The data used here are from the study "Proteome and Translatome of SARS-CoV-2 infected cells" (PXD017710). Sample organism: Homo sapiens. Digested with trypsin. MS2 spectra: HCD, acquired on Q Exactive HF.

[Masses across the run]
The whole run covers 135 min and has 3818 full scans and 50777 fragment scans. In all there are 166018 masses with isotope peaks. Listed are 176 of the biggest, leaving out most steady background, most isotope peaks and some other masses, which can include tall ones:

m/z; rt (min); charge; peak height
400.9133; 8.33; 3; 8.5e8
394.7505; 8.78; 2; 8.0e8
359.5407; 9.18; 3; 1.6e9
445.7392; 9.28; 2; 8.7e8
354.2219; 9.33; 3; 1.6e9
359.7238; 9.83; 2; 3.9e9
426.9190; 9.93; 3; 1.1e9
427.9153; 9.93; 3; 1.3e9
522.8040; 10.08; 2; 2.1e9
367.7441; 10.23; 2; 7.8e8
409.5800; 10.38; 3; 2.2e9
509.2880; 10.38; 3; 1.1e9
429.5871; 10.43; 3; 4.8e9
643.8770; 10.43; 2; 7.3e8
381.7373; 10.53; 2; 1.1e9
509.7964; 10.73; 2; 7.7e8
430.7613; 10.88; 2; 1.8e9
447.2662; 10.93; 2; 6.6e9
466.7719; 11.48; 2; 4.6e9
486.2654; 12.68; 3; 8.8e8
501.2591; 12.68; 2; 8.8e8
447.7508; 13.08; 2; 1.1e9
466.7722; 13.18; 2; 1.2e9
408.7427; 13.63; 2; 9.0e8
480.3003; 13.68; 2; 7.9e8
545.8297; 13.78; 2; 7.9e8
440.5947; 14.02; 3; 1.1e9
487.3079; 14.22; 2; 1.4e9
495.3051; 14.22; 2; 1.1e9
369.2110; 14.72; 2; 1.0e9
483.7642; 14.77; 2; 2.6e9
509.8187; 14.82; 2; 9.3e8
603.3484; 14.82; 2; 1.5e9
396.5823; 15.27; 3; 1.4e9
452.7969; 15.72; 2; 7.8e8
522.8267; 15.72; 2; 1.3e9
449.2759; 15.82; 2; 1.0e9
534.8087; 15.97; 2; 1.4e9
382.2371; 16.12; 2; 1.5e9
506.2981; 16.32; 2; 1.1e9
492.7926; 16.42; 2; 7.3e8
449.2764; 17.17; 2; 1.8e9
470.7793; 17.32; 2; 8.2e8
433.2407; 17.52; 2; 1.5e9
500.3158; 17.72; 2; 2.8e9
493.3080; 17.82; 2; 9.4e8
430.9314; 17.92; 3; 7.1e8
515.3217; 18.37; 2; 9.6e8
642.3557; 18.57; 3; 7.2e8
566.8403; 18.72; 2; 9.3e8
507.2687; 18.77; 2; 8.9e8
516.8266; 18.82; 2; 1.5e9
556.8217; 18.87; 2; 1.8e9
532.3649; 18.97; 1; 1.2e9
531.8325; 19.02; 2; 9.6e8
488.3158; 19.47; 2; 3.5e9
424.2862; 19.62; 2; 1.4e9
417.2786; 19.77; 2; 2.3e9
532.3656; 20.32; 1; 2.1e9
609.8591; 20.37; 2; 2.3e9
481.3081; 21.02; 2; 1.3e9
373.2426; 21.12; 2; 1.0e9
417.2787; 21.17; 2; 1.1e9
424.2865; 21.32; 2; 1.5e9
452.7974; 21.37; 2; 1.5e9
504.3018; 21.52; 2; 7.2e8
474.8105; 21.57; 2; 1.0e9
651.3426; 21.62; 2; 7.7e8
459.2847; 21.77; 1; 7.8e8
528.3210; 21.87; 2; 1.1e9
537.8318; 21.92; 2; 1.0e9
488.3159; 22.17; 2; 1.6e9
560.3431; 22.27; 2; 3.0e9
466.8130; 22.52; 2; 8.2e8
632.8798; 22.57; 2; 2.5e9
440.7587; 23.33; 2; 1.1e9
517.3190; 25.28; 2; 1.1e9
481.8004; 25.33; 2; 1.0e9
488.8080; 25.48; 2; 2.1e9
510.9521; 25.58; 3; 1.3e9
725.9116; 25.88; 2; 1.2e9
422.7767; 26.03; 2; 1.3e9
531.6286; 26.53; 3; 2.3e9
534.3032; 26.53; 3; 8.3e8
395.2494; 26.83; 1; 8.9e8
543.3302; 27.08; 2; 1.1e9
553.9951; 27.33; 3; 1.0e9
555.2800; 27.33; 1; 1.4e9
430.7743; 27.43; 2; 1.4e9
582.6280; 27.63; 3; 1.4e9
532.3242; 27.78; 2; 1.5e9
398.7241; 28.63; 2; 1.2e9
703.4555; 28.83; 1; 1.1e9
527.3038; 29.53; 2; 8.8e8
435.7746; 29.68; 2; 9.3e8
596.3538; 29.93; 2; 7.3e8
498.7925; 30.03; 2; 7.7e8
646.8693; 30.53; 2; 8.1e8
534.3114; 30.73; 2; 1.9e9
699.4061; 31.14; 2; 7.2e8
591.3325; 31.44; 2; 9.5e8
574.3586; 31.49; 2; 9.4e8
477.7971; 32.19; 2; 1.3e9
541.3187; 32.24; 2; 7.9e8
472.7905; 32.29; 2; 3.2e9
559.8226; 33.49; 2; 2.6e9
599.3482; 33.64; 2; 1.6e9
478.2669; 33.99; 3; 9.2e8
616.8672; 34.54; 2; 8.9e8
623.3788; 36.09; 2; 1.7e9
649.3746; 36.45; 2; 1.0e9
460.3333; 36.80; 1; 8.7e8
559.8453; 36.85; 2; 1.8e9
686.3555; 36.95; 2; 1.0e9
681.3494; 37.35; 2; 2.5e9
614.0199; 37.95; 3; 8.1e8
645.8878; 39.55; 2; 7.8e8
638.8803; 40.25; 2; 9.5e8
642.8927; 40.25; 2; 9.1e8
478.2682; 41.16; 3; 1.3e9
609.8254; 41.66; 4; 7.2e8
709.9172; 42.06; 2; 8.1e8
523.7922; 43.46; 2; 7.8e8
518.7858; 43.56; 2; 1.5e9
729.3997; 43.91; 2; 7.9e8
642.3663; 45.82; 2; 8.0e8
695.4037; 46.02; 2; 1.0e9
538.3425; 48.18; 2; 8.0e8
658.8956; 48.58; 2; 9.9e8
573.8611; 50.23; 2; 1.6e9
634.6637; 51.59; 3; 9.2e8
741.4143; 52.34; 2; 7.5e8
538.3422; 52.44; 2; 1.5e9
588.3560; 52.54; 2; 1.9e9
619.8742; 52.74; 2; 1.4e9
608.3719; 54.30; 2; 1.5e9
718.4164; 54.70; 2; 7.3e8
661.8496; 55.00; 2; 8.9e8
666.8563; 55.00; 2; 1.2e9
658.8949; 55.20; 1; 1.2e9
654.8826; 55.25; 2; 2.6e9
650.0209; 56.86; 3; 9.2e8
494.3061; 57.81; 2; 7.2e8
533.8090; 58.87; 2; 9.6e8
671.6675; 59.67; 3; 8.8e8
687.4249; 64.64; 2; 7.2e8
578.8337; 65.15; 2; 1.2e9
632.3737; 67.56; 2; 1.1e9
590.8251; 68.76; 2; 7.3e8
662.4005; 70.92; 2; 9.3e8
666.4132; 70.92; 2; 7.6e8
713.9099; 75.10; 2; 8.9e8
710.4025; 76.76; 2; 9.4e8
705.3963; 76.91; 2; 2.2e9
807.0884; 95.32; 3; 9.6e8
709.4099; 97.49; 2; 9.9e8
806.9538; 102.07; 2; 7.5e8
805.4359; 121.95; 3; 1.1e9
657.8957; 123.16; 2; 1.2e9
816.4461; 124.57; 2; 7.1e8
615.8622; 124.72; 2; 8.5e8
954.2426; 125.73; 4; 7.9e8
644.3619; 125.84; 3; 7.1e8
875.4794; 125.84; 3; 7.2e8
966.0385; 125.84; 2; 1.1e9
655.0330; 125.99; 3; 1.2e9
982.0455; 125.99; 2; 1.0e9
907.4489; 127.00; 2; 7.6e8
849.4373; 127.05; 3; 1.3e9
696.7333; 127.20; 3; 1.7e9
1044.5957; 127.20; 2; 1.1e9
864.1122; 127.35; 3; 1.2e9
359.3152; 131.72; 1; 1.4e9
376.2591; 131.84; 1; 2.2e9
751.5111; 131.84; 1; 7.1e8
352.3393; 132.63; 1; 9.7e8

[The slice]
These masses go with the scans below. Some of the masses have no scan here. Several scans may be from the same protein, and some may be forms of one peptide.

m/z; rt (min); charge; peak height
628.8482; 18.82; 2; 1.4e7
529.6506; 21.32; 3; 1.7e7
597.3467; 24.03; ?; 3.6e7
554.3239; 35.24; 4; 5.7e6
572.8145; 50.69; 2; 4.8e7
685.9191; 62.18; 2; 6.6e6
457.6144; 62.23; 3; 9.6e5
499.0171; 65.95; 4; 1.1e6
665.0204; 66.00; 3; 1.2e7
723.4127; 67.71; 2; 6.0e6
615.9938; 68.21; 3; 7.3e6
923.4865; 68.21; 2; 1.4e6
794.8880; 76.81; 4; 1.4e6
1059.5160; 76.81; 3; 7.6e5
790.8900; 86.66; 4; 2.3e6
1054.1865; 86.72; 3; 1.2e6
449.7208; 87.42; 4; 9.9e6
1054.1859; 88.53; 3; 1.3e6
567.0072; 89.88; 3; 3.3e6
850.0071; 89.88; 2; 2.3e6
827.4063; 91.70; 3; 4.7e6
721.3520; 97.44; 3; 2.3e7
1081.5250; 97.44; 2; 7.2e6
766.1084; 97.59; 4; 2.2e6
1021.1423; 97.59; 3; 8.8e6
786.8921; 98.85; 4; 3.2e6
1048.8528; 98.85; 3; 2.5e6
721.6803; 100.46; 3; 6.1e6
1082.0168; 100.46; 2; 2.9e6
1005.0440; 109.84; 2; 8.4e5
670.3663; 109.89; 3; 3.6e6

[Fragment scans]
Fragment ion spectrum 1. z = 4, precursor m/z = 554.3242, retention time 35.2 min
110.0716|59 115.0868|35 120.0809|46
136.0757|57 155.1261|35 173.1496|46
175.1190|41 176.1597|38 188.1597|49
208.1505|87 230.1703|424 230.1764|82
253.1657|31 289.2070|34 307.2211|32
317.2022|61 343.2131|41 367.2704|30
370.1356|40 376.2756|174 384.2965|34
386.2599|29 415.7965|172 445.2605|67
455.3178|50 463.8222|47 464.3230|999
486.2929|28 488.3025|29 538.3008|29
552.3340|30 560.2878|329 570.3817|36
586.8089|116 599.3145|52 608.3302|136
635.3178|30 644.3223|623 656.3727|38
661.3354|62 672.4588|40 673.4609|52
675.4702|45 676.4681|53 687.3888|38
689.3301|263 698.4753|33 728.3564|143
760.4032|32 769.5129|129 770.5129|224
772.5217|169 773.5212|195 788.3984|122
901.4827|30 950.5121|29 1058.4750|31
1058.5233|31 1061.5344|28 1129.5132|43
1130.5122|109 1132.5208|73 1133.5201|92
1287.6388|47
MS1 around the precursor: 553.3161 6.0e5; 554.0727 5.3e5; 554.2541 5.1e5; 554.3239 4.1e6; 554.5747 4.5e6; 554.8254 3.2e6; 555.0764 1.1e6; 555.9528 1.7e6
Possible peptides:
* (tmt)-SQDEVLRDDPPK(tmt)K(tmt) [99%]
Identified fragments:
230.1703  cleaved tag
289.2070  a1
317.2022  b1
367.2704  y2++
376.2756  y1
415.7965  y3++
445.2605  b2
455.3178  int(PK(tmt))
464.3230  y4++
552.3340  y10+++
560.2878  b3
586.8089  b8++
635.3178  b9-H2O++
644.3223  b9++
661.3354  a4
689.3301  b4
760.4032  a5
788.3984  b5
901.4827  b6
1287.6388  b9

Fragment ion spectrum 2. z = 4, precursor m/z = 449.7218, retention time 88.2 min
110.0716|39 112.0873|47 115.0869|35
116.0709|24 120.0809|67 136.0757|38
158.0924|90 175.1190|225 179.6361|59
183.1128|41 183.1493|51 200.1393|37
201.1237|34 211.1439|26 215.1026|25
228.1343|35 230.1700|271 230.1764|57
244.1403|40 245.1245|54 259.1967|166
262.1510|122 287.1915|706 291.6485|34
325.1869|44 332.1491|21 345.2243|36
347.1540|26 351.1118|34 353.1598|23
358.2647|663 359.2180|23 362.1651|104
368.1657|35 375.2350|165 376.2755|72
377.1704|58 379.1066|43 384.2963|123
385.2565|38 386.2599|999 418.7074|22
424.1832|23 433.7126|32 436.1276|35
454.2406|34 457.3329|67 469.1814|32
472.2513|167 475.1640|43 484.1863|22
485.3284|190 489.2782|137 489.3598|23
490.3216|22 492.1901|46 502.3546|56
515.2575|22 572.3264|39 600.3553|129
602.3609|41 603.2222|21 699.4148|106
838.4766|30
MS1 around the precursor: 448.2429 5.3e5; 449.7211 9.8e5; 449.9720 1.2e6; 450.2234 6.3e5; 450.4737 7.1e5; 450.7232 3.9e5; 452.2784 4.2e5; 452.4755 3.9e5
Possible peptides: unidentified

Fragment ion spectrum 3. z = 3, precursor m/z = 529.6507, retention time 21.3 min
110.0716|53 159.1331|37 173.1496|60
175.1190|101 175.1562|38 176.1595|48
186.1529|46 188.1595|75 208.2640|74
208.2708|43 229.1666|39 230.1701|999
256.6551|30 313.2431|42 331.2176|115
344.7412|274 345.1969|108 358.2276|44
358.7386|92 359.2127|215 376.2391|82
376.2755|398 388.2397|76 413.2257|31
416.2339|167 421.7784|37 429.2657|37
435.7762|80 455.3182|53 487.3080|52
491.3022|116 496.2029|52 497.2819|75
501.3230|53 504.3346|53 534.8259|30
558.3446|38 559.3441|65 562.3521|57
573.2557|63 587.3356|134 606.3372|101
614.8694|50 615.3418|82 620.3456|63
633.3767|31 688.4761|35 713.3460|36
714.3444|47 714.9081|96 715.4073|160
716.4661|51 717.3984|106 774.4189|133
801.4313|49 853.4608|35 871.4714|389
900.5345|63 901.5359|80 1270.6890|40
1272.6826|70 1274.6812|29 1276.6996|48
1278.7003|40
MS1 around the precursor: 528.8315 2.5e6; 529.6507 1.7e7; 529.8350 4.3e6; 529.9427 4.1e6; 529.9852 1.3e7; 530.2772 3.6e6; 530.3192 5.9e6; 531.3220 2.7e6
Possible peptides:
* (tmt)-EK(tmt)PGPEDK(tmt) [99%]
Identified fragments:
230.1701  cleaved tag
331.2176  a1
358.7386  b2++
359.2127  b1
376.2755  y1
435.7762  b4++
491.3022  y2
496.2029  int(PGPED)
606.3372  b7++
614.8694  y7++
620.3456  y3
688.4761  a2
716.4661  b2
717.3984  y4
774.4189  y5
853.4608  y6-H2O
871.4714  y6

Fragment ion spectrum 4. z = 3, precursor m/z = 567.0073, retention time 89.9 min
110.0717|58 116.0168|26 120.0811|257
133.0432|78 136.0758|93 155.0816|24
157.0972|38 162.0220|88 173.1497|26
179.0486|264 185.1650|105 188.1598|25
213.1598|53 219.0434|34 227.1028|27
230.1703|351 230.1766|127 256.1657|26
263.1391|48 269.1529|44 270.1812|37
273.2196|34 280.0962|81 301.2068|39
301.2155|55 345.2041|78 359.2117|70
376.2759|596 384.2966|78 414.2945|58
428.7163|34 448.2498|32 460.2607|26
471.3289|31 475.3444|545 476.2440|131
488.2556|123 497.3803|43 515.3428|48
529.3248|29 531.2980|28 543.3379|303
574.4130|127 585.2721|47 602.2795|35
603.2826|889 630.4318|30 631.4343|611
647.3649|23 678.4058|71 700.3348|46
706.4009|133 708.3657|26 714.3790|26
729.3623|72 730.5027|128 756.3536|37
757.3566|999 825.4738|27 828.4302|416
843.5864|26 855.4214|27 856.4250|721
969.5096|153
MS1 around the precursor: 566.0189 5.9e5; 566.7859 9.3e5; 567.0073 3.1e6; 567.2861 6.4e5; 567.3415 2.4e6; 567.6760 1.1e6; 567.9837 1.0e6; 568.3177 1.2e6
Possible peptides:
* (tmt)-EEDPGVLVGVVK(tmt) [99%]
Identified fragments:
155.0816  int(PG)
157.0972  int(GV)
185.1650  int(VL-CO)
213.1598  int(VL)
230.1703  cleaved tag
256.1657  int(VGV)
270.1812  int(GVL)
359.2117  b1
376.2759  y1
460.2607  a2
475.3444  y2
488.2556  b2
574.4130  y3
585.2721  b3-H2O
603.2826  b3
631.4343  y4
700.3348  b4
729.3623  a5
730.5027  y5
757.3566  b5
828.4302  a6
843.5864  y6
856.4250  b6
969.5096  b7

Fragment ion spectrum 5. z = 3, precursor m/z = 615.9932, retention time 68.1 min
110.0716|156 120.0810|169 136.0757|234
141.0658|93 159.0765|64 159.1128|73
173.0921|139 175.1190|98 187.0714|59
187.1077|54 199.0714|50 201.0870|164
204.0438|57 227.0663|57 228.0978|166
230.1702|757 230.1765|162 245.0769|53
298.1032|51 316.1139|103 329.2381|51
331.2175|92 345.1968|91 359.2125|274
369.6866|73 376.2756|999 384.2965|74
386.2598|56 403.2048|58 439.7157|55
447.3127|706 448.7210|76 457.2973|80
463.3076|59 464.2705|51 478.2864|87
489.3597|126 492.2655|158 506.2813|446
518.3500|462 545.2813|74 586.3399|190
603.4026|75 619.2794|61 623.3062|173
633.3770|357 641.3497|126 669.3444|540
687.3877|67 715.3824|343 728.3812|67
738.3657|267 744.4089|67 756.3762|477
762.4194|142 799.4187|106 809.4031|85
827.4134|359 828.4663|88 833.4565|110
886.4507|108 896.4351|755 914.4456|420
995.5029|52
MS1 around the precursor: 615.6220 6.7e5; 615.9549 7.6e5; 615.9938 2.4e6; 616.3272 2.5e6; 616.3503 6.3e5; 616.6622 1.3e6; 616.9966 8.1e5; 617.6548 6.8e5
Possible peptides:
* (tmt)-EFYSASVAEDAAK(tmt) [99%]
Identified fragments:
120.0810  imm(F)
136.0757  imm(Y)
141.0658  int(SA-H2O)
159.0765  int(SA)
159.1128  int(SV-CO)
173.0921  int(AE-CO)
187.0714  int(DA)
187.1077  int(SV)
201.0870  int(AE)
227.0663  int(ED-H2O)
230.1702  cleaved tag
245.0769  int(ED)
298.1032  int(AED-H2O)
316.1139  int(AED)
331.2175  a1
359.2125  b1
376.2756  y1
447.3127  y2
478.2864  a2
506.2813  b2
518.3500  y3
633.3770  y4
641.3497  a3
669.3444  b3
728.3812  a4
738.3657  b4-H2O
744.4089  y5-H2O
756.3762  b4
762.4194  y5
799.4187  a5
809.4031  b5-H2O
827.4134  b5
833.4565  y6
886.4507  a6
896.4351  b6-H2O
914.4456  b6
995.5029  b7-H2O
Likely co-fragmented peptide: (tmt)-VGAEELTADQNLK(tmt), 3+, precursor 616.02. Ions: b2 386.2598, b3 457.2973, y2 489.3597, b4 586.3399, y3 603.4026, b5 715.3824, b6 828.4663

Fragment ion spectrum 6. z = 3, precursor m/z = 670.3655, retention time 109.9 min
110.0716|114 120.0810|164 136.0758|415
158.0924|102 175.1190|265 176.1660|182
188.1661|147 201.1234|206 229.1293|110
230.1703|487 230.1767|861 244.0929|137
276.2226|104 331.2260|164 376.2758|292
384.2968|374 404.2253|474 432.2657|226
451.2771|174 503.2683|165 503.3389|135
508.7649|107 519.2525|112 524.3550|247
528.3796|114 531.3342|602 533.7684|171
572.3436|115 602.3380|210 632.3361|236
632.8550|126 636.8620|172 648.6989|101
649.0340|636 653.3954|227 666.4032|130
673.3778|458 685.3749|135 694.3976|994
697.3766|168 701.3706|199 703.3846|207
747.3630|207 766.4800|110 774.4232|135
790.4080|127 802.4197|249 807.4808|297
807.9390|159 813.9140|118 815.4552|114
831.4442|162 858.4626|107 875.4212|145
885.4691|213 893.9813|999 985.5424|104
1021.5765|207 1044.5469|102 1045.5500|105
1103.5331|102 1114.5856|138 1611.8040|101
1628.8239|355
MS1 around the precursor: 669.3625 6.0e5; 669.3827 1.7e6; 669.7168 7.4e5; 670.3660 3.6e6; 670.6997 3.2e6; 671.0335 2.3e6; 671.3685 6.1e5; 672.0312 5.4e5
Possible peptides:
* (tmt)-TTVYIVDIQDIDSAAR [99%]
Identified fragments:
136.0758  imm(Y)
158.0924  y1-NH3
175.1190  y1
229.1293  y2-NH3
230.1703  cleaved tag
404.2253  y4
432.2657  b2
503.3389  a3
519.2525  y5
531.3342  b3
632.3361  y6
666.4032  a4
694.3976  b4
747.3630  y7
807.4808  b5
875.4212  y8
1021.5765  b7
1103.5331  y10

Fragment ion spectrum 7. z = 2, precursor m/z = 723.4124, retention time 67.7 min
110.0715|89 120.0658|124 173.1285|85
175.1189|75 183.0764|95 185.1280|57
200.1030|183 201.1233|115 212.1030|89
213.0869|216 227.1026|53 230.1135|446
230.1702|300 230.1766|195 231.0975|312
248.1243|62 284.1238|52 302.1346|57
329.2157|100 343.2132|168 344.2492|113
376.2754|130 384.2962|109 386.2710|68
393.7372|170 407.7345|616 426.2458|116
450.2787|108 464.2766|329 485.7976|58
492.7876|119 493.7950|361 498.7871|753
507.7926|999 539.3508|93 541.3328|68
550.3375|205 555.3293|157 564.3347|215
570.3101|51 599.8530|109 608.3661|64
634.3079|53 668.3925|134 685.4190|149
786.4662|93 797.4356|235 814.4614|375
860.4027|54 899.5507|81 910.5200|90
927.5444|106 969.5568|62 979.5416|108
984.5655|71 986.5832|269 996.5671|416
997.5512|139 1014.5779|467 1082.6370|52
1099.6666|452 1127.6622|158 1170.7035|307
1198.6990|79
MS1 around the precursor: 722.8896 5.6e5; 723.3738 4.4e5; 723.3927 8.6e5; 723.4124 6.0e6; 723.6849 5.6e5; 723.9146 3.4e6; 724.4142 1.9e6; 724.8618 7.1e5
Possible peptides:
* (tmt)-RGLEELSLAQT [99%]
Identified fragments:
120.0658  y1
173.1285  int(LS-CO)
185.1280  int(LA)
200.1030  int(AQ)
201.1233  int(LS)
230.1135  y2-H2O
230.1702  cleaved tag
231.0975  y2-NH3
248.1243  y2
302.1346  y3-NH3
386.2710  b1
407.7345  b5++
464.2766  b6++
498.7871  b7-H2O++
507.7926  b7++
539.3508  b3-NH3
555.3293  b8-H2O++
564.3347  b8++
599.8530  b9++
668.3925  b4-NH3
685.4190  b4
786.4662  a5
797.4356  b5-NH3
814.4614  b5
899.5507  a6
910.5200  b6-NH3
927.5444  b6
986.5832  a7
996.5671  b7-H2O
997.5512  b7-NH3
1014.5779  b7
1099.6666  a8
1127.6622  b8
1170.7035  a9
1198.6990  b9

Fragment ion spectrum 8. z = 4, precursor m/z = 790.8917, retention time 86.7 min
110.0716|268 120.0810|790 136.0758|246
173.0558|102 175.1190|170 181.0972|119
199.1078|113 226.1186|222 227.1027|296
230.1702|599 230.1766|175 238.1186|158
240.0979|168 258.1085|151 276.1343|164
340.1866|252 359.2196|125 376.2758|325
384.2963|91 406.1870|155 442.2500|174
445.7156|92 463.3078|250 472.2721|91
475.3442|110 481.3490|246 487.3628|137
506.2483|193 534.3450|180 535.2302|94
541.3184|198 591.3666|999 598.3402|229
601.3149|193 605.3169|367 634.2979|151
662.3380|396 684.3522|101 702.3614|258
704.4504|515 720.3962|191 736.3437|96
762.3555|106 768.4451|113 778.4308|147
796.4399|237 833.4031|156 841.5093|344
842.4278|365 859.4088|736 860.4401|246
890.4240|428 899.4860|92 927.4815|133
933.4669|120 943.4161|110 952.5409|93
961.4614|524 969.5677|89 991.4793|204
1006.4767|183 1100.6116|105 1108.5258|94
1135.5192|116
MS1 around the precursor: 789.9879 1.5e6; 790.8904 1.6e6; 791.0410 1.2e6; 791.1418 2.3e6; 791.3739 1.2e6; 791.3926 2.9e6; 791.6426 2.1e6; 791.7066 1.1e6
Possible peptides:
* (tmt)-M(ox)EVGPTMVGDEQSDPELMQHLGASK(tmt) [99%]
Identified fragments:
110.0716  imm(H)
230.1702  cleaved tag
340.1866  int(PEL)
376.2758  y1
442.2500  b2-CH4SO
463.3078  y2
506.2483  b2
534.3450  y3
541.3184  b3-CH4SO
591.3666  y4
598.3402  y9-H2O++
605.3169  b3
662.3380  b4
704.4504  y5
720.3962  y11++
736.3437  int(PELMQH)
796.4399  b6-CH4SO
841.5093  y6
842.4278  b6-H2O
860.4401  b6
927.4815  b7-CH4SO
952.5409  y7-NH3
969.5677  y7
991.4793  b7
1100.6116  y8

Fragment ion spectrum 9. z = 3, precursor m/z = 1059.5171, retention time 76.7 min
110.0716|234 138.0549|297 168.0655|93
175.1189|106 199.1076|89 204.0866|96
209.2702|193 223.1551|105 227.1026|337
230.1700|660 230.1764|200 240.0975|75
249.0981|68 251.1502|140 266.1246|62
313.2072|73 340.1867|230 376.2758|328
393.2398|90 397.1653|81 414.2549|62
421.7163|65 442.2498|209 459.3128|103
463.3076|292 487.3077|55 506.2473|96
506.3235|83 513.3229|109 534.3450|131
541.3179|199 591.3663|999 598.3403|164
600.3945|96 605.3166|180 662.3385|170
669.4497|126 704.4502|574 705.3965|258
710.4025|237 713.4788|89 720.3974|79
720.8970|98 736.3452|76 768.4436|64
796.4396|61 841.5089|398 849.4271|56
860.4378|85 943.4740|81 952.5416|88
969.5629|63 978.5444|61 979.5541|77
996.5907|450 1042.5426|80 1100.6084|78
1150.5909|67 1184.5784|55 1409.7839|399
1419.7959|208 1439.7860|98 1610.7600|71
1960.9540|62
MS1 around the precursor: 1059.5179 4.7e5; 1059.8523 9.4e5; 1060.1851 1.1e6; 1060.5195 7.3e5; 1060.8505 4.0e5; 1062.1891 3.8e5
Compared with scan 8, the neutral mass is about 15.99 Da heavier. Recurring here: that scan's y2, y3, y4, y5, y6, y7, y8 and y11++.
Possible peptides:
* (tmt)-M(ox)EVGPTM(ox)VGDEQSDPELMQHLGASK(tmt) [99%]
Identified fragments:
110.0716  imm(H)
223.1551  y2-H2O++
230.1700  cleaved tag
340.1867  int(PEL)
376.2758  y1
397.1653  int(MQH)
442.2498  b2-CH4SO
463.3076  y2
506.2473  b2
534.3450  y3
541.3179  b3-CH4SO
591.3663  y4
598.3403  y9-H2O++
605.3166  b3
662.3385  b4
704.4502  y5
720.3974  y11++
720.8970  y11++ 13C
736.3452  int(PELMQH)
796.4396  b6-CH4SO
841.5089  y6
860.4378  b6
943.4740  b7-CH4SO
952.5416  y7-NH3
969.5629  y7
1042.5426  b8-CH4SO
1100.6084  y8
1439.7860  y11

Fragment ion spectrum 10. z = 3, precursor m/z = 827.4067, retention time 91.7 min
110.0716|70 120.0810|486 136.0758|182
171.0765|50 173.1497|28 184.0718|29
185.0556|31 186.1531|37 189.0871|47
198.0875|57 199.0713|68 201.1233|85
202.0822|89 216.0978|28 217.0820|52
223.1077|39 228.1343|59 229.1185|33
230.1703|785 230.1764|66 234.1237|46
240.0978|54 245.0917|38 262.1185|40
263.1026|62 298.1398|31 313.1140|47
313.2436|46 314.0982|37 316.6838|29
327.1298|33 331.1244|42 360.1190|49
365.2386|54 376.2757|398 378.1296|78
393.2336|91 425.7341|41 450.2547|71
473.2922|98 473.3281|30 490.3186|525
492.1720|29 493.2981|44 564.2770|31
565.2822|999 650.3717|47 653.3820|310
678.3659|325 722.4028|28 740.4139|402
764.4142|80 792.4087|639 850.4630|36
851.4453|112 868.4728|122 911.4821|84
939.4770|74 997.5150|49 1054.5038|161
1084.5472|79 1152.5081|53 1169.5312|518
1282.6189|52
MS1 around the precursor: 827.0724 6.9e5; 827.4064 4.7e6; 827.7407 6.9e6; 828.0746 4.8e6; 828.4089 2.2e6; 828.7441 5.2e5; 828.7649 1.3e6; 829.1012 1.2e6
Possible peptides:
* (tmt)-YGDINFDDLNSEQSYNK(tmt) [99%]
Identified fragments:
120.0810  imm(F)
136.0758  imm(Y)
184.0718  int(NS-H2O)
189.0871  int(SE-CO)
198.0875  int(QS-H2O)
199.0713  int(SE-H2O)
201.1233  int(DI-CO)
202.0822  int(NS)
216.0978  int(QS)
217.0820  int(SE)
228.1343  int(IN)
229.1185  int(DI)
230.1703  cleaved tag
234.1237  int(NF-CO)
262.1185  int(NF)
263.1026  int(FD)
313.1140  int(NSE-H2O)
331.1244  int(NSE)
365.2386  a1
376.2757  y1
378.1296  int(FDD)
393.2336  b1
425.7341  y5-H2O++
450.2547  b2
473.2922  y2-NH3
490.3186  y2
492.1720  int(NFDD)
565.2822  b3
650.3717  a4
653.3820  y3
678.3659  b4
722.4028  y4-H2O
740.4139  y4
764.4142  a5
792.4087  b5
850.4630  y5-H2O
851.4453  y5-NH3
868.4728  y5
911.4821  a6
939.4770  b6
997.5150  y6
1054.5038  b7
1084.5472  y7
1152.5081  b8-NH3
1169.5312  b8
1282.6189  b9

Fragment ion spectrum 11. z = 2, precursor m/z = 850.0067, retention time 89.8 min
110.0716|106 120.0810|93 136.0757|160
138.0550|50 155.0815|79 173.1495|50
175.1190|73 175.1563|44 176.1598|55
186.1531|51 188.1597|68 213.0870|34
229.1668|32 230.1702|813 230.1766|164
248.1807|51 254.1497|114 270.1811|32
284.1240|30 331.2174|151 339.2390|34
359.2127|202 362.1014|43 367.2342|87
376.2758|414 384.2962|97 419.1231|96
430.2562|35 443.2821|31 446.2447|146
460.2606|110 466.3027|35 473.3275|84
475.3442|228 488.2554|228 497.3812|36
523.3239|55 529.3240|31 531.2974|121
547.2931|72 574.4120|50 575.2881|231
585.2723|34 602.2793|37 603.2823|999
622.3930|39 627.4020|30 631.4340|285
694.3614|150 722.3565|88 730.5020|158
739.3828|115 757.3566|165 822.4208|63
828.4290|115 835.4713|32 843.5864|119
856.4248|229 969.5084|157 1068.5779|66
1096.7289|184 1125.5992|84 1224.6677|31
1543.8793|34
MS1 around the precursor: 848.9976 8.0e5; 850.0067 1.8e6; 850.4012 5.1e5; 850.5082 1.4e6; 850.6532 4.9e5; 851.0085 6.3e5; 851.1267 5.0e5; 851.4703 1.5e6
Same neutral mass as scan 4, in a different charge state and at about the same time. The peaks in common include scan 4's b6, b7, y1, y2, y3, y4, y5 and y6.
Possible peptides:
* (tmt)-EEDPGVLVGVVK(tmt) [99%]
Identified fragments:
155.0815  int(PG)
213.0870  int(DP)
230.1702  cleaved tag
254.1497  int(PGV)
270.1811  int(GVL)
331.2174  a1
359.2127  b1
367.2342  int(PGVL)
376.2758  y1
460.2606  a2
466.3027  int(PGVLV)
475.3442  y2
488.2554  b2
523.3239  int(PGVLVG)
574.4120  y3
575.2881  a3
585.2723  b3-H2O
603.2823  b3
631.4340  y4
730.5020  y5
757.3566  b5
828.4290  a6
843.5864  y6
856.4248  b6
969.5084  b7
1068.5779  b8
1096.7289  y9
1125.5992  b9
1224.6677  b10

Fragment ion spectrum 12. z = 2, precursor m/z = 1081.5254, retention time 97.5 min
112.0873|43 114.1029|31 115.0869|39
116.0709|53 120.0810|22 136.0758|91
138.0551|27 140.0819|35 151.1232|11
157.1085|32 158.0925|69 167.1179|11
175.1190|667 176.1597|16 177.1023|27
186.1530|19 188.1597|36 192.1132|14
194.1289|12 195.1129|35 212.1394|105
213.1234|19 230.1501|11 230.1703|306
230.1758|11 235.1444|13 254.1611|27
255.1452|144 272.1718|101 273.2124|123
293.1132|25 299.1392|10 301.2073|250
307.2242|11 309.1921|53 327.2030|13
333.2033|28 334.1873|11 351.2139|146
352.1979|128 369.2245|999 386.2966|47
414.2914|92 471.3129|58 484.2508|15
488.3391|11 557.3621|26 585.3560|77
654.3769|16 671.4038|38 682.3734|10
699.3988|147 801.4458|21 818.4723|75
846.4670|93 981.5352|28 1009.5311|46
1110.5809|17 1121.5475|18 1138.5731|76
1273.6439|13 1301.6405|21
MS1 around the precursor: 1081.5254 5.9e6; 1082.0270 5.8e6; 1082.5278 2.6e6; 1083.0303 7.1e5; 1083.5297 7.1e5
Possible peptides:
* (tmt)-ALGNNFYEYYVDDPPR [99%]
Identified fragments:
112.0873  imm(R-NH3)
120.0810  imm(F)
136.0758  imm(Y)
157.1085  y1-H2O
158.0925  y1-NH3
167.1179  int(PP-CO)
175.1190  y1
195.1129  int(PP)
230.1703  cleaved tag
254.1611  y2-H2O
255.1452  y2-NH3
272.1718  y2
273.2124  a1
293.1132  int(YE)
301.2073  b1
351.2139  y3-H2O
352.1979  y3-NH3
369.2245  y3
386.2966  a2
414.2914  b2
471.3129  b3
484.2508  y4
557.3621  a4
585.3560  b4
671.4038  a5
682.3734  b5-NH3
699.3988  b5
818.4723  a6
846.4670  b6
981.5352  a7
1009.5311  b7
1110.5809  a8
1121.5475  b8-NH3
1138.5731  b8
1273.6439  a9
1301.6405  b9

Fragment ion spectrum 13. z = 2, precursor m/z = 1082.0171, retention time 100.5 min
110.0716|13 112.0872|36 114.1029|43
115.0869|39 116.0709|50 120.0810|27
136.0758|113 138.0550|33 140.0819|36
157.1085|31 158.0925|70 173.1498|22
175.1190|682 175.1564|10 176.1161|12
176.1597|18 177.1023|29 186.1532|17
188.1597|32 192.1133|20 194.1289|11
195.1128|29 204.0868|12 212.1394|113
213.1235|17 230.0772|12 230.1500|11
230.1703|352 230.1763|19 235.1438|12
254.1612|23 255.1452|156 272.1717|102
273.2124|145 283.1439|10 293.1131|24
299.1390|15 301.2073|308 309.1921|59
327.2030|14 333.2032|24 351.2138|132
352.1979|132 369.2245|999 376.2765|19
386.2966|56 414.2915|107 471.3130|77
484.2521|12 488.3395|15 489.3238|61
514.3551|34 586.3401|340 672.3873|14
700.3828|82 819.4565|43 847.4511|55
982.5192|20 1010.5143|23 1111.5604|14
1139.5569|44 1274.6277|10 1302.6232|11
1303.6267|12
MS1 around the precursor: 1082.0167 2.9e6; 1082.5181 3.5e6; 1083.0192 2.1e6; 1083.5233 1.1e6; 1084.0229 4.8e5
Relative to scan 12, the neutral mass is about 0.98 Da heavier. Shared peaks include that scan's b1, b2, b3, y1, y2, y3 and y4. Shifted by that mass: scan 12's b4 to 586.3401, b5 to 700.3828, b6 to 847.4511, b7 to 1010.5143, b8 to 1139.5569.
Possible peptides:
* (tmt)-ALGN(deam)NFYEYYVDDPPR [98%]
Identified fragments:
112.0872  imm(R-NH3)
120.0810  imm(F)
136.0758  imm(Y)
157.1085  y1-H2O
158.0925  y1-NH3
175.1190  y1
195.1128  int(PP)
230.0772  int(N(deam)N)
230.1703  cleaved tag
254.1612  y2-H2O
255.1452  y2-NH3
272.1717  y2
273.2124  a1
293.1131  int(YE)
301.2073  b1
351.2138  y3-H2O
352.1979  y3-NH3
369.2245  y3
386.2966  a2
414.2915  b2
471.3130  b3
484.2521  y4
586.3401  b4
672.3873  a5
700.3828  b5
819.4565  a6
847.4511  b6
982.5192  a7
1010.5143  b7
1111.5604  a8
1139.5569  b8
1274.6277  a9
1302.6232  b9
1303.6267  b9 13C

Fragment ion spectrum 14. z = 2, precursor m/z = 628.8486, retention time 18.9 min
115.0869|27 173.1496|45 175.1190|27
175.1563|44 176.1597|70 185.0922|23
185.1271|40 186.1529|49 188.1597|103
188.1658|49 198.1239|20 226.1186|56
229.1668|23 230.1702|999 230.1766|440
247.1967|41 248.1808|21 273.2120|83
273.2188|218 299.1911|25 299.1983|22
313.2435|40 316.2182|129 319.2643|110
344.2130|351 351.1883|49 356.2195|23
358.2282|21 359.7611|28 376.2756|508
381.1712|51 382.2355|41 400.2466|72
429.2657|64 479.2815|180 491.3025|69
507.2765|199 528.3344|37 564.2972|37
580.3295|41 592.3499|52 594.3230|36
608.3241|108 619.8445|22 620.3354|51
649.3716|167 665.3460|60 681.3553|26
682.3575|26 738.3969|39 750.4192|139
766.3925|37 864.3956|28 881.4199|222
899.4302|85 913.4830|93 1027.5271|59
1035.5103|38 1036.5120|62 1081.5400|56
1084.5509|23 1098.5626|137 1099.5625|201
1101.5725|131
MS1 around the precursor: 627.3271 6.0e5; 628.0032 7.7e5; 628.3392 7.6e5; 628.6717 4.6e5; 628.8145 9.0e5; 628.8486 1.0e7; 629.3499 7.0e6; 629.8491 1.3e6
Possible peptides:
* (tmt)-NYTGTDK(tmt) [99%]
Identified fragments:
230.1702  cleaved tag
316.2182  a1
344.2130  b1
376.2756  y1
479.2815  a2
491.3025  y2
507.2765  b2
580.3295  a3
592.3499  y3
608.3241  b3
619.8445  prec-H2O++
620.3354  prec-NH3++
649.3716  y4
665.3460  b4
738.3969  a5
750.4192  y5
766.3925  b5
864.3956  b6-NH3
881.4199  b6
913.4830  y6

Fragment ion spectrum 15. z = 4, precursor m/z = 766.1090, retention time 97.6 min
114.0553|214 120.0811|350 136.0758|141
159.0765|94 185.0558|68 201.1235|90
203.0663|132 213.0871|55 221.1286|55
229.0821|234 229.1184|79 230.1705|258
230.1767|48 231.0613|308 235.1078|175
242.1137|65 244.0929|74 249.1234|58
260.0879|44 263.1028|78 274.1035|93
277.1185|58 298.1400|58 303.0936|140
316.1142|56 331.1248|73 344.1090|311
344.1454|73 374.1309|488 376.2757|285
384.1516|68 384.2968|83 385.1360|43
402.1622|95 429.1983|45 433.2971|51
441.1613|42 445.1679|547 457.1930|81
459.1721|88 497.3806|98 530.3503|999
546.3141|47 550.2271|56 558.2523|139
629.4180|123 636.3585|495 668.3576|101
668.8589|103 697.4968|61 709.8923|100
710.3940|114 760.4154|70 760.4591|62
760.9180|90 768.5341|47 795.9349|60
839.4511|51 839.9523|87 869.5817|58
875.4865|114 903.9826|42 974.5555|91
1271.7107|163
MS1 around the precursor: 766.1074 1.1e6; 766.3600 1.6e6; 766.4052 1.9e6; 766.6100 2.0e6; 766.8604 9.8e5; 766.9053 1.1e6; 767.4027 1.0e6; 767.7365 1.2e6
Possible peptides:
* (ac)-ADDLDFETGDAGASATFPM(ox)QC(cam)SALRK(tmt) [90%]
Identified fragments:
114.0553  b1
120.0811  imm(F)
229.0821  b2
230.1705  cleaved tag
316.1142  a3
344.1090  b3
376.2757  y1
429.1983  a4
457.1930  b4
546.3141  y7++
636.3585  y9-CH4SO++
668.3576  y9++
668.8589  y9++ 13C
1271.7107  y9-CH4SO

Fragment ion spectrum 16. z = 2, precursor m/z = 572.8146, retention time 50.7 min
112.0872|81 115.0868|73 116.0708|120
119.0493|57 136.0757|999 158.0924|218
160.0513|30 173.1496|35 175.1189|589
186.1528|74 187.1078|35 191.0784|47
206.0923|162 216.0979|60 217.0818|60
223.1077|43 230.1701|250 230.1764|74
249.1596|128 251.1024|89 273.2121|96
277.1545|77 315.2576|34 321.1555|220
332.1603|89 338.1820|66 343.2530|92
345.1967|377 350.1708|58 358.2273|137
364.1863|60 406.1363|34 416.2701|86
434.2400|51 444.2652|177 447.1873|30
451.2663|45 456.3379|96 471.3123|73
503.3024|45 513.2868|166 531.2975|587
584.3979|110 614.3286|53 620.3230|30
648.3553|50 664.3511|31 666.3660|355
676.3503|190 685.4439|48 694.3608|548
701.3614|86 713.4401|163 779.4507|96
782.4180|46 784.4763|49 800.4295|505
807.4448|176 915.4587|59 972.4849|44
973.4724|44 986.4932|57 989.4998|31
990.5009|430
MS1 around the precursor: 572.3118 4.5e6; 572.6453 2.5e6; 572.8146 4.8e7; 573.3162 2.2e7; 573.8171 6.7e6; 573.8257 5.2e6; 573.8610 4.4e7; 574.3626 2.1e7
Possible peptides:
* (tmt)-DVSYLYR [99%]
Identified fragments:
112.0872  imm(R-NH3)
136.0757  imm(Y)
158.0924  y1-NH3
175.1189  y1
187.1078  int(VS)
223.1077  int(SY-CO)
230.1701  cleaved tag
249.1596  int(YL-CO)
251.1024  int(SY)
277.1545  int(YL)
321.1555  y2-NH3
332.1603  int(VSY-H2O)
338.1820  y2
345.1967  b1
350.1708  int(VSY)
364.1863  int(SYL)
416.2701  a2
434.2400  y3-NH3
444.2652  b2
451.2663  y3
503.3024  a3
513.2868  b3-H2O
531.2975  b3
614.3286  y4
666.3660  a4
676.3503  b4-H2O
694.3608  b4
701.3614  y5
779.4507  a5
782.4180  y6-H2O
800.4295  y6
807.4448  b5

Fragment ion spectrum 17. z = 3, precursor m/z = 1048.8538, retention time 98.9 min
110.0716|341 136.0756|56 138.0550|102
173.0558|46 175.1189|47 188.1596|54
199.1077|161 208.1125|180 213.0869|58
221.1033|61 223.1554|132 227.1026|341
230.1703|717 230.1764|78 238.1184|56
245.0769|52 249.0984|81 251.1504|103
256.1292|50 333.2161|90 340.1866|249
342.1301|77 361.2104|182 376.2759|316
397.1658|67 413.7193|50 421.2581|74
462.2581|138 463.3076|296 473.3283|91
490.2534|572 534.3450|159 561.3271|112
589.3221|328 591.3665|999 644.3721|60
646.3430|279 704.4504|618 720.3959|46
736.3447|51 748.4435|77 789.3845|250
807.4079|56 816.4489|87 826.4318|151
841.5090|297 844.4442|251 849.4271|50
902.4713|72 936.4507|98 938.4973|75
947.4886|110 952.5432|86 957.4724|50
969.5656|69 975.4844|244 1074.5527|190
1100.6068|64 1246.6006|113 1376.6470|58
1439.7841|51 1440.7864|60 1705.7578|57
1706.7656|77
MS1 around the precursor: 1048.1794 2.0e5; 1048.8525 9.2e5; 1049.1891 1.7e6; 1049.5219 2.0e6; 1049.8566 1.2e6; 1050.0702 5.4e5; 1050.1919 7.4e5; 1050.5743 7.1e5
Relative to scan 8, the neutral mass is about 16.00 Da lighter. Recurring here: that scan's y2, y3, y4, y5, y6, y7, y8 and y11++. Moved by the same mass: scan 8's b2 to 490.2534, b3 to 589.3221, b4 to 646.3430, b6 to 844.4442, b7 to 975.4844.
Possible peptides:
* (tmt)-MEVGPTMVGDEQSDPELMQHLGASK(tmt) [99%]
Identified fragments:
110.0716  imm(H)
173.0558  int(GD)
199.1077  int(PT)
213.0869  int(DP)
223.1554  y2-H2O++
227.1026  int(PE)
230.1703  cleaved tag
238.1184  int(GPT-H2O)
245.0769  int(DE)
251.1504  int(HL)
256.1292  int(GPT)
333.2161  a1
340.1866  int(PEL)
342.1301  int(DPE)
361.2104  b1
376.2759  y1
397.1658  int(MQH)
421.2581  y6++
462.2581  a2
463.3076  y2
490.2534  b2
534.3450  y3
561.3271  a3
589.3221  b3
591.3665  y4
646.3430  b4
704.4504  y5
720.3959  y11++
736.3447  int(PELMQH)
816.4489  a6
826.4318  b6-H2O
841.5090  y6
844.4442  b6
947.4886  a7
952.5432  y7-NH3
957.4724  b7-H2O
969.5656  y7
975.4844  b7
1074.5527  b8
1100.6068  y8
1246.6006  b10
1439.7841  y11
1440.7864  y11 13C
1705.7578  b14
1706.7656  b14 13C

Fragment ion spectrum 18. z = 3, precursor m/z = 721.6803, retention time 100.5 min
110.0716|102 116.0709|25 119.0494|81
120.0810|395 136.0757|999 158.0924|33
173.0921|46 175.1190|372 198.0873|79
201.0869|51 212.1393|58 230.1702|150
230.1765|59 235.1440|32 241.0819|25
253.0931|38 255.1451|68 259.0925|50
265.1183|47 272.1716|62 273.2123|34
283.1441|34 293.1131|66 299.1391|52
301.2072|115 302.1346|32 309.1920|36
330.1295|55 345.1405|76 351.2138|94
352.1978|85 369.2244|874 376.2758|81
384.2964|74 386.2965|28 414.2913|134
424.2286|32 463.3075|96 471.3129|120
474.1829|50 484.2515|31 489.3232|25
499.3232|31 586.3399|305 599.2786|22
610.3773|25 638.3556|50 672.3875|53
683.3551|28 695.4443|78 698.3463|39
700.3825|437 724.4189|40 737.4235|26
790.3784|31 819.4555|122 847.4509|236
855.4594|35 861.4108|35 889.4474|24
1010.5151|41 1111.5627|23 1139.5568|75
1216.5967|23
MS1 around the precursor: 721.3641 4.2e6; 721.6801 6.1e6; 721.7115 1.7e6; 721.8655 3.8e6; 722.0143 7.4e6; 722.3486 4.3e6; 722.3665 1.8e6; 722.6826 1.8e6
Same neutral mass as scan 13, in a different charge state and at about the same time. Shared peaks include that scan's b5, b6, b7, b8, y1, y2, y3 and y4.
Possible peptides:
* (tmt)-ALGN(deam)NFYEYYVDDPPR [98%]
Identified fragments:
120.0810  imm(F)
136.0757  imm(Y)
158.0924  y1-NH3
175.1190  y1
230.1702  cleaved tag
255.1451  y2-NH3
265.1183  int(YE-CO)
272.1716  y2
273.2123  a1
293.1131  int(YE)
301.2072  b1
330.1295  int(VDD)
351.2138  y3-H2O
352.1978  y3-NH3
369.2244  y3
386.2965  a2
414.2913  b2
471.3129  b3
484.2515  y4
586.3399  b4
599.2786  y5
672.3875  a5
683.3551  b5-NH3
698.3463  y6
700.3825  b5
819.4555  a6
847.4509  b6
861.4108  y7
1010.5151  b7
1111.5627  a8
1139.5568  b8

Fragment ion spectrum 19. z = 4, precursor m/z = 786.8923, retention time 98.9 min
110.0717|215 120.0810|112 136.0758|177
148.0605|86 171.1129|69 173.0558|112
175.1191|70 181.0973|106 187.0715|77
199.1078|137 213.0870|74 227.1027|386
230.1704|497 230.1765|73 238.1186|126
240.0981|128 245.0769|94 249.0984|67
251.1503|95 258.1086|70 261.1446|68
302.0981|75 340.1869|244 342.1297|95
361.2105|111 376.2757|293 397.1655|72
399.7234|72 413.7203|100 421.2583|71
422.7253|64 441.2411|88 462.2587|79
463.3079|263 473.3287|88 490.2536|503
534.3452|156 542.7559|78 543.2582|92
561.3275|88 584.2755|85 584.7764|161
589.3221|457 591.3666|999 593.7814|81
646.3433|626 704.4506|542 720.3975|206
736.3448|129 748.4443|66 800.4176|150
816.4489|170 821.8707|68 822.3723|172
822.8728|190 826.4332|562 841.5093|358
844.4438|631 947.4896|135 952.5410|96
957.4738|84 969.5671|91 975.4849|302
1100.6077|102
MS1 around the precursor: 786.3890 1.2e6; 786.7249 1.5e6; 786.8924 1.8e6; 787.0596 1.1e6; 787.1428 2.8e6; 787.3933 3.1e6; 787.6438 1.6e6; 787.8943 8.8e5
Same neutral mass as scan 17, in a different charge state and at about the same time. The peaks in common include that scan's y3, y4, y5, y6, y6++, y7, y8 and y11++.
Possible peptides:
* (tmt)-MEVGPTMVGDEQSDPELMQHLGASK(tmt) [99%]
Identified fragments:
110.0717  imm(H)
171.1129  int(LG)
173.0558  int(GD)
181.0973  int(PT-H2O)
199.1078  int(PT)
213.0870  int(DP)
227.1027  int(PE)
230.1704  cleaved tag
240.0981  int(EQ-H2O)
245.0769  int(DE)
251.1503  int(HL)
258.1086  int(EQ)
302.0981  int(GDE)
340.1869  int(PEL)
342.1297  int(DPE)
361.2105  b1
376.2757  y1
397.1655  int(MQH)
421.2583  y6++
462.2587  a2
463.3079  y2
490.2536  b2
534.3452  y3
561.3275  a3
589.3221  b3
591.3666  y4
646.3433  b4
704.4506  y5
720.3975  y11++
736.3448  int(PELMQH)
816.4489  a6
826.4332  b6-H2O
841.5093  y6
844.4438  b6
947.4896  a7
952.5410  y7-NH3
957.4738  b7-H2O
969.5671  y7
975.4849  b7
1100.6077  y8

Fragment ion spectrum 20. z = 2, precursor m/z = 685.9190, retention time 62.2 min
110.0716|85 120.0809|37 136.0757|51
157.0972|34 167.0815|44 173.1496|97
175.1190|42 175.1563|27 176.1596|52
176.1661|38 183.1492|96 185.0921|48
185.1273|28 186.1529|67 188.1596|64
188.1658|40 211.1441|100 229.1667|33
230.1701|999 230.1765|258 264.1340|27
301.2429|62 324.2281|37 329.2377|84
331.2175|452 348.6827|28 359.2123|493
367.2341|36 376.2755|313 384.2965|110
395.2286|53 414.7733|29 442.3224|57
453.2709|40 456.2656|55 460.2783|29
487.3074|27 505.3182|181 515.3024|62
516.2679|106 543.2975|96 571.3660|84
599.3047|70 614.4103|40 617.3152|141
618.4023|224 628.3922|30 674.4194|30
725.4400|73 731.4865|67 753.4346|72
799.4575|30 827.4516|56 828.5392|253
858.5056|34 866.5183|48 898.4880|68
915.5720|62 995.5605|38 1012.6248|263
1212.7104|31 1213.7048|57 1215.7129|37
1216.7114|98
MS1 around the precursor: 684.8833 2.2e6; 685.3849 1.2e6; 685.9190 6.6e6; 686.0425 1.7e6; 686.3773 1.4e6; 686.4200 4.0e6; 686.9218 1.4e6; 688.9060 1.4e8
Possible peptides:
* (tmt)-EPSPLLEK(tmt) [99%]
Identified fragments:
157.0972  int(PS-CO)
167.0815  int(PS-H2O)
183.1492  int(PL-CO)
185.0921  int(PS)
211.1441  int(PL)
230.1701  cleaved tag
324.2281  int(PLL)
331.2175  a1
359.2123  b1
376.2755  y1
395.2286  int(PSPL)
414.7733  y5++
453.2709  int(PLLE)
456.2656  b2
487.3074  y2-H2O
505.3182  y2
515.3024  a3
543.2975  b3
618.4023  y3
725.4400  a5
731.4865  y4
753.4346  b5
828.5392  y5
866.5183  b6
915.5720  y6
995.5605  b7
1012.6248  y7

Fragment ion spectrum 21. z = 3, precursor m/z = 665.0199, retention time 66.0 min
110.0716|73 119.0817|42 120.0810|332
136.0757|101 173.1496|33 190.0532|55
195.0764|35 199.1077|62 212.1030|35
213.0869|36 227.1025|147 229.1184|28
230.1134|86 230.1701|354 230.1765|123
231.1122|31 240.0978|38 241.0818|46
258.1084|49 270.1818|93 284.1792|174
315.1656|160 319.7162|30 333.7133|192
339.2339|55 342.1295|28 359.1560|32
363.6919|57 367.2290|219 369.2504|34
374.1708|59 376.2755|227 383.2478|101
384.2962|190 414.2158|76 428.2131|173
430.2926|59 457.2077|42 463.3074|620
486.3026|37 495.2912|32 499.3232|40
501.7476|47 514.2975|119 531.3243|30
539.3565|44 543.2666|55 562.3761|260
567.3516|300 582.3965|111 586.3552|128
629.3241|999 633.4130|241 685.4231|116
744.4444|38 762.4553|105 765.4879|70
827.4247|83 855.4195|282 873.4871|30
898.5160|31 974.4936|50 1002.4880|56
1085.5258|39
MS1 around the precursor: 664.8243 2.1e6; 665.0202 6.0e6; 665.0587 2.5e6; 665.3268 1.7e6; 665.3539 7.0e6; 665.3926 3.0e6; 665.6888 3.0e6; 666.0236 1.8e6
Possible peptides:
* (tmt)-HFDPEFTQEAVSK(tmt) [99%]
Identified fragments:
110.0716  imm(H)
120.0810  imm(F)
199.1077  int(PE-CO)
212.1030  int(TQ-H2O)
213.0869  int(DP)
227.1025  int(PE)
230.1134  int(TQ)
230.1701  cleaved tag
240.0978  int(QE-H2O)
258.1084  int(QE)
315.1656  b3++
339.2339  a1
342.1295  int(DPE)
359.1560  int(TQE)
363.6919  b4++
367.2290  b1
374.1708  int(PEF)
376.2755  y1
428.2131  b5++
463.3074  y2
486.3026  a2
501.7476  b6++
514.2975  b2
543.2666  b7-H2O++
562.3761  y3
629.3241  b3
633.4130  y4
744.4444  y5-H2O
762.4553  y5
827.4247  a5
855.4195  b5
873.4871  y6-NH3
974.4936  a6
1002.4880  b6
1085.5258  b7-H2O

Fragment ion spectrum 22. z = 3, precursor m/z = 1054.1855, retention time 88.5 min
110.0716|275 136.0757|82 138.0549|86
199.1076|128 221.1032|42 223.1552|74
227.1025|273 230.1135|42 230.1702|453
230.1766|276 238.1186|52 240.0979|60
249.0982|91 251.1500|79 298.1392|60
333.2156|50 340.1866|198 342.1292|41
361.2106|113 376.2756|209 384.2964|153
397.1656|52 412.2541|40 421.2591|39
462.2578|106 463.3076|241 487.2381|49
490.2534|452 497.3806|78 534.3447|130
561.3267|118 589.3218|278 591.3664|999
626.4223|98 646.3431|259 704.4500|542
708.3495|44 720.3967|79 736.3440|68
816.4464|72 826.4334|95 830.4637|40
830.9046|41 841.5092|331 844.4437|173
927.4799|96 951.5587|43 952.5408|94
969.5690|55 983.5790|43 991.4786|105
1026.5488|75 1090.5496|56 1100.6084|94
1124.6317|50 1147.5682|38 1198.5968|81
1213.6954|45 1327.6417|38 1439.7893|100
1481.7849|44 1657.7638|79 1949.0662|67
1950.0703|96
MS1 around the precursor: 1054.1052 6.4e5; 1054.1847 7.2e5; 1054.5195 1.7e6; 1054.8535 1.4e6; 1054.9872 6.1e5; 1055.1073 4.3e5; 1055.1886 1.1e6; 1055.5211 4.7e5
The same neutral mass as scan 8, in a different charge state, but 2 min later. A modification may sit on another residue here, which would move the fragments between the two sites. Recurring here: scan 8's y2, y3, y4, y5, y6, y7, y8 and y11++.
Possible peptides:
* (tmt)-MEVGPTM(ox)VGDEQSDPELMQHLGASK(tmt) [99%]
Identified fragments:
110.0716  imm(H)
199.1076  int(PT)
223.1552  y2-H2O++
227.1025  int(PE)
230.1702  cleaved tag
251.1500  int(HL)
333.2156  a1
340.1866  int(PEL)
342.1292  int(DPE)
361.2106  b1
376.2756  y1
397.1656  int(MQH)
412.2541  y6-H2O++
421.2591  y6++
462.2578  a2
463.3076  y2
490.2534  b2
534.3447  y3
561.3267  a3
589.3218  b3
591.3664  y4
646.3431  b4
704.4500  y5
720.3967  y11++
736.3440  int(PELMQH)
816.4464  a6
826.4334  b6-H2O
841.5092  y6
844.4437  b6
927.4799  b7-CH4SO
951.5587  y7-H2O
952.5408  y7-NH3
969.5690  y7
991.4786  b7
1026.5488  b8-CH4SO
1090.5496  b8
1100.6084  y8
1147.5682  b9
1198.5968  b10-CH4SO
1213.6954  y9
1327.6417  y23-NH3++
1439.7893  y11
1657.7638  b14-CH4SO

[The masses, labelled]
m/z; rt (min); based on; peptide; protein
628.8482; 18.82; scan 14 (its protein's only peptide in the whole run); (tmt)-NYTGTDK(tmt); PPP4R2 (rests on one peptide)
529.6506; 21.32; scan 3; (tmt)-EK(tmt)PGPEDK(tmt); FOLR1
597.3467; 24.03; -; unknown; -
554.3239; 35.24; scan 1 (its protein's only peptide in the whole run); (tmt)-SQDEVLRDDPPK(tmt)K(tmt); CWF19L2 (rests on one peptide)
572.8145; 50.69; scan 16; (tmt)-DVSYLYR; FOLR1
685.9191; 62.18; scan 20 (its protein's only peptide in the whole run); (tmt)-EPSPLLEK(tmt); PBRM1 (rests on one peptide)
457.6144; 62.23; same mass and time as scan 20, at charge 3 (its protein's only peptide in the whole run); (tmt)-EPSPLLEK(tmt); PBRM1 (rests on one peptide)
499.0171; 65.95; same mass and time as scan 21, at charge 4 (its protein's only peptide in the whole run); (tmt)-HFDPEFTQEAVSK(tmt); SGK2 (rests on one peptide)
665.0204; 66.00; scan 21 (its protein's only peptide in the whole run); (tmt)-HFDPEFTQEAVSK(tmt); SGK2 (rests on one peptide)
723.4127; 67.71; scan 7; (tmt)-RGLEELSLAQT; CLCN7
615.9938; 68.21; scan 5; (tmt)-EFYSASVAEDAAK(tmt); CDHR2
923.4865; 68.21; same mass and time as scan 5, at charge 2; (tmt)-EFYSASVAEDAAK(tmt); CDHR2
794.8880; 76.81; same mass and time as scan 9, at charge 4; (tmt)-M(ox)EVGPTM(ox)VGDEQSDPELMQHLGASK(tmt); GCHFR
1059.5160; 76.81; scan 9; (tmt)-M(ox)EVGPTM(ox)VGDEQSDPELMQHLGASK(tmt); GCHFR
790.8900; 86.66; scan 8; (tmt)-M(ox)EVGPTMVGDEQSDPELMQHLGASK(tmt); GCHFR
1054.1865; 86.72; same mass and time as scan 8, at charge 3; (tmt)-M(ox)EVGPTMVGDEQSDPELMQHLGASK(tmt); GCHFR
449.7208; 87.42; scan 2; unknown; -
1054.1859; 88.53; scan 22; (tmt)-MEVGPTM(ox)VGDEQSDPELMQHLGASK(tmt); GCHFR
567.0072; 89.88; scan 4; (tmt)-EEDPGVLVGVVK(tmt); CDHR2
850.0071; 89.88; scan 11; (tmt)-EEDPGVLVGVVK(tmt); CDHR2
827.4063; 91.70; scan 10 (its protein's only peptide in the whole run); (tmt)-YGDINFDDLNSEQSYNK(tmt); RDH14 (rests on one peptide)
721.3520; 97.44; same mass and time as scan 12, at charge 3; (tmt)-ALGNNFYEYYVDDPPR; GCHFR
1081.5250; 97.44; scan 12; (tmt)-ALGNNFYEYYVDDPPR; GCHFR
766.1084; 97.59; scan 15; (ac)-ADDLDFETGDAGASATFPM(ox)QC(cam)SALRK(tmt); EIF5A (or a close relative)
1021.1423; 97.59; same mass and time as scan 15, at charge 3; (ac)-ADDLDFETGDAGASATFPM(ox)QC(cam)SALRK(tmt); EIF5A (or a close relative)
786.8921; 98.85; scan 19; (tmt)-MEVGPTMVGDEQSDPELMQHLGASK(tmt); GCHFR
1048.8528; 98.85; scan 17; (tmt)-MEVGPTMVGDEQSDPELMQHLGASK(tmt); GCHFR
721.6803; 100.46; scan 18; (tmt)-ALGN(deam)NFYEYYVDDPPR; GCHFR
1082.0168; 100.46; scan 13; (tmt)-ALGN(deam)NFYEYYVDDPPR; GCHFR
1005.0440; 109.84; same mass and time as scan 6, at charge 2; (tmt)-TTVYIVDIQDIDSAAR; CDHR2
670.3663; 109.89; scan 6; (tmt)-TTVYIVDIQDIDSAAR; CDHR2

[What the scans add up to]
- Scans 3 and 16: 2 peptides of Folate receptor alpha (FOLR1, P15328). These scans cover residues 45-52 and 77-83 of its 257 residues.
- Scans 4, 5, 6 and 11: 3 peptides of Cadherin-related family member 2 (CDHR2, Q9BYE9). These scans cover residues 244-256, 706-717 and 1077-1092 of its 1310 residues.
- Scans 8, 9, 12, 13, 17, 18, 19 and 22: 2 peptides of GTP cyclohydrolase 1 feedback regulatory protein (GCHFR, P30047). These scans cover residues 12-36 and 39-54 of its 84 residues.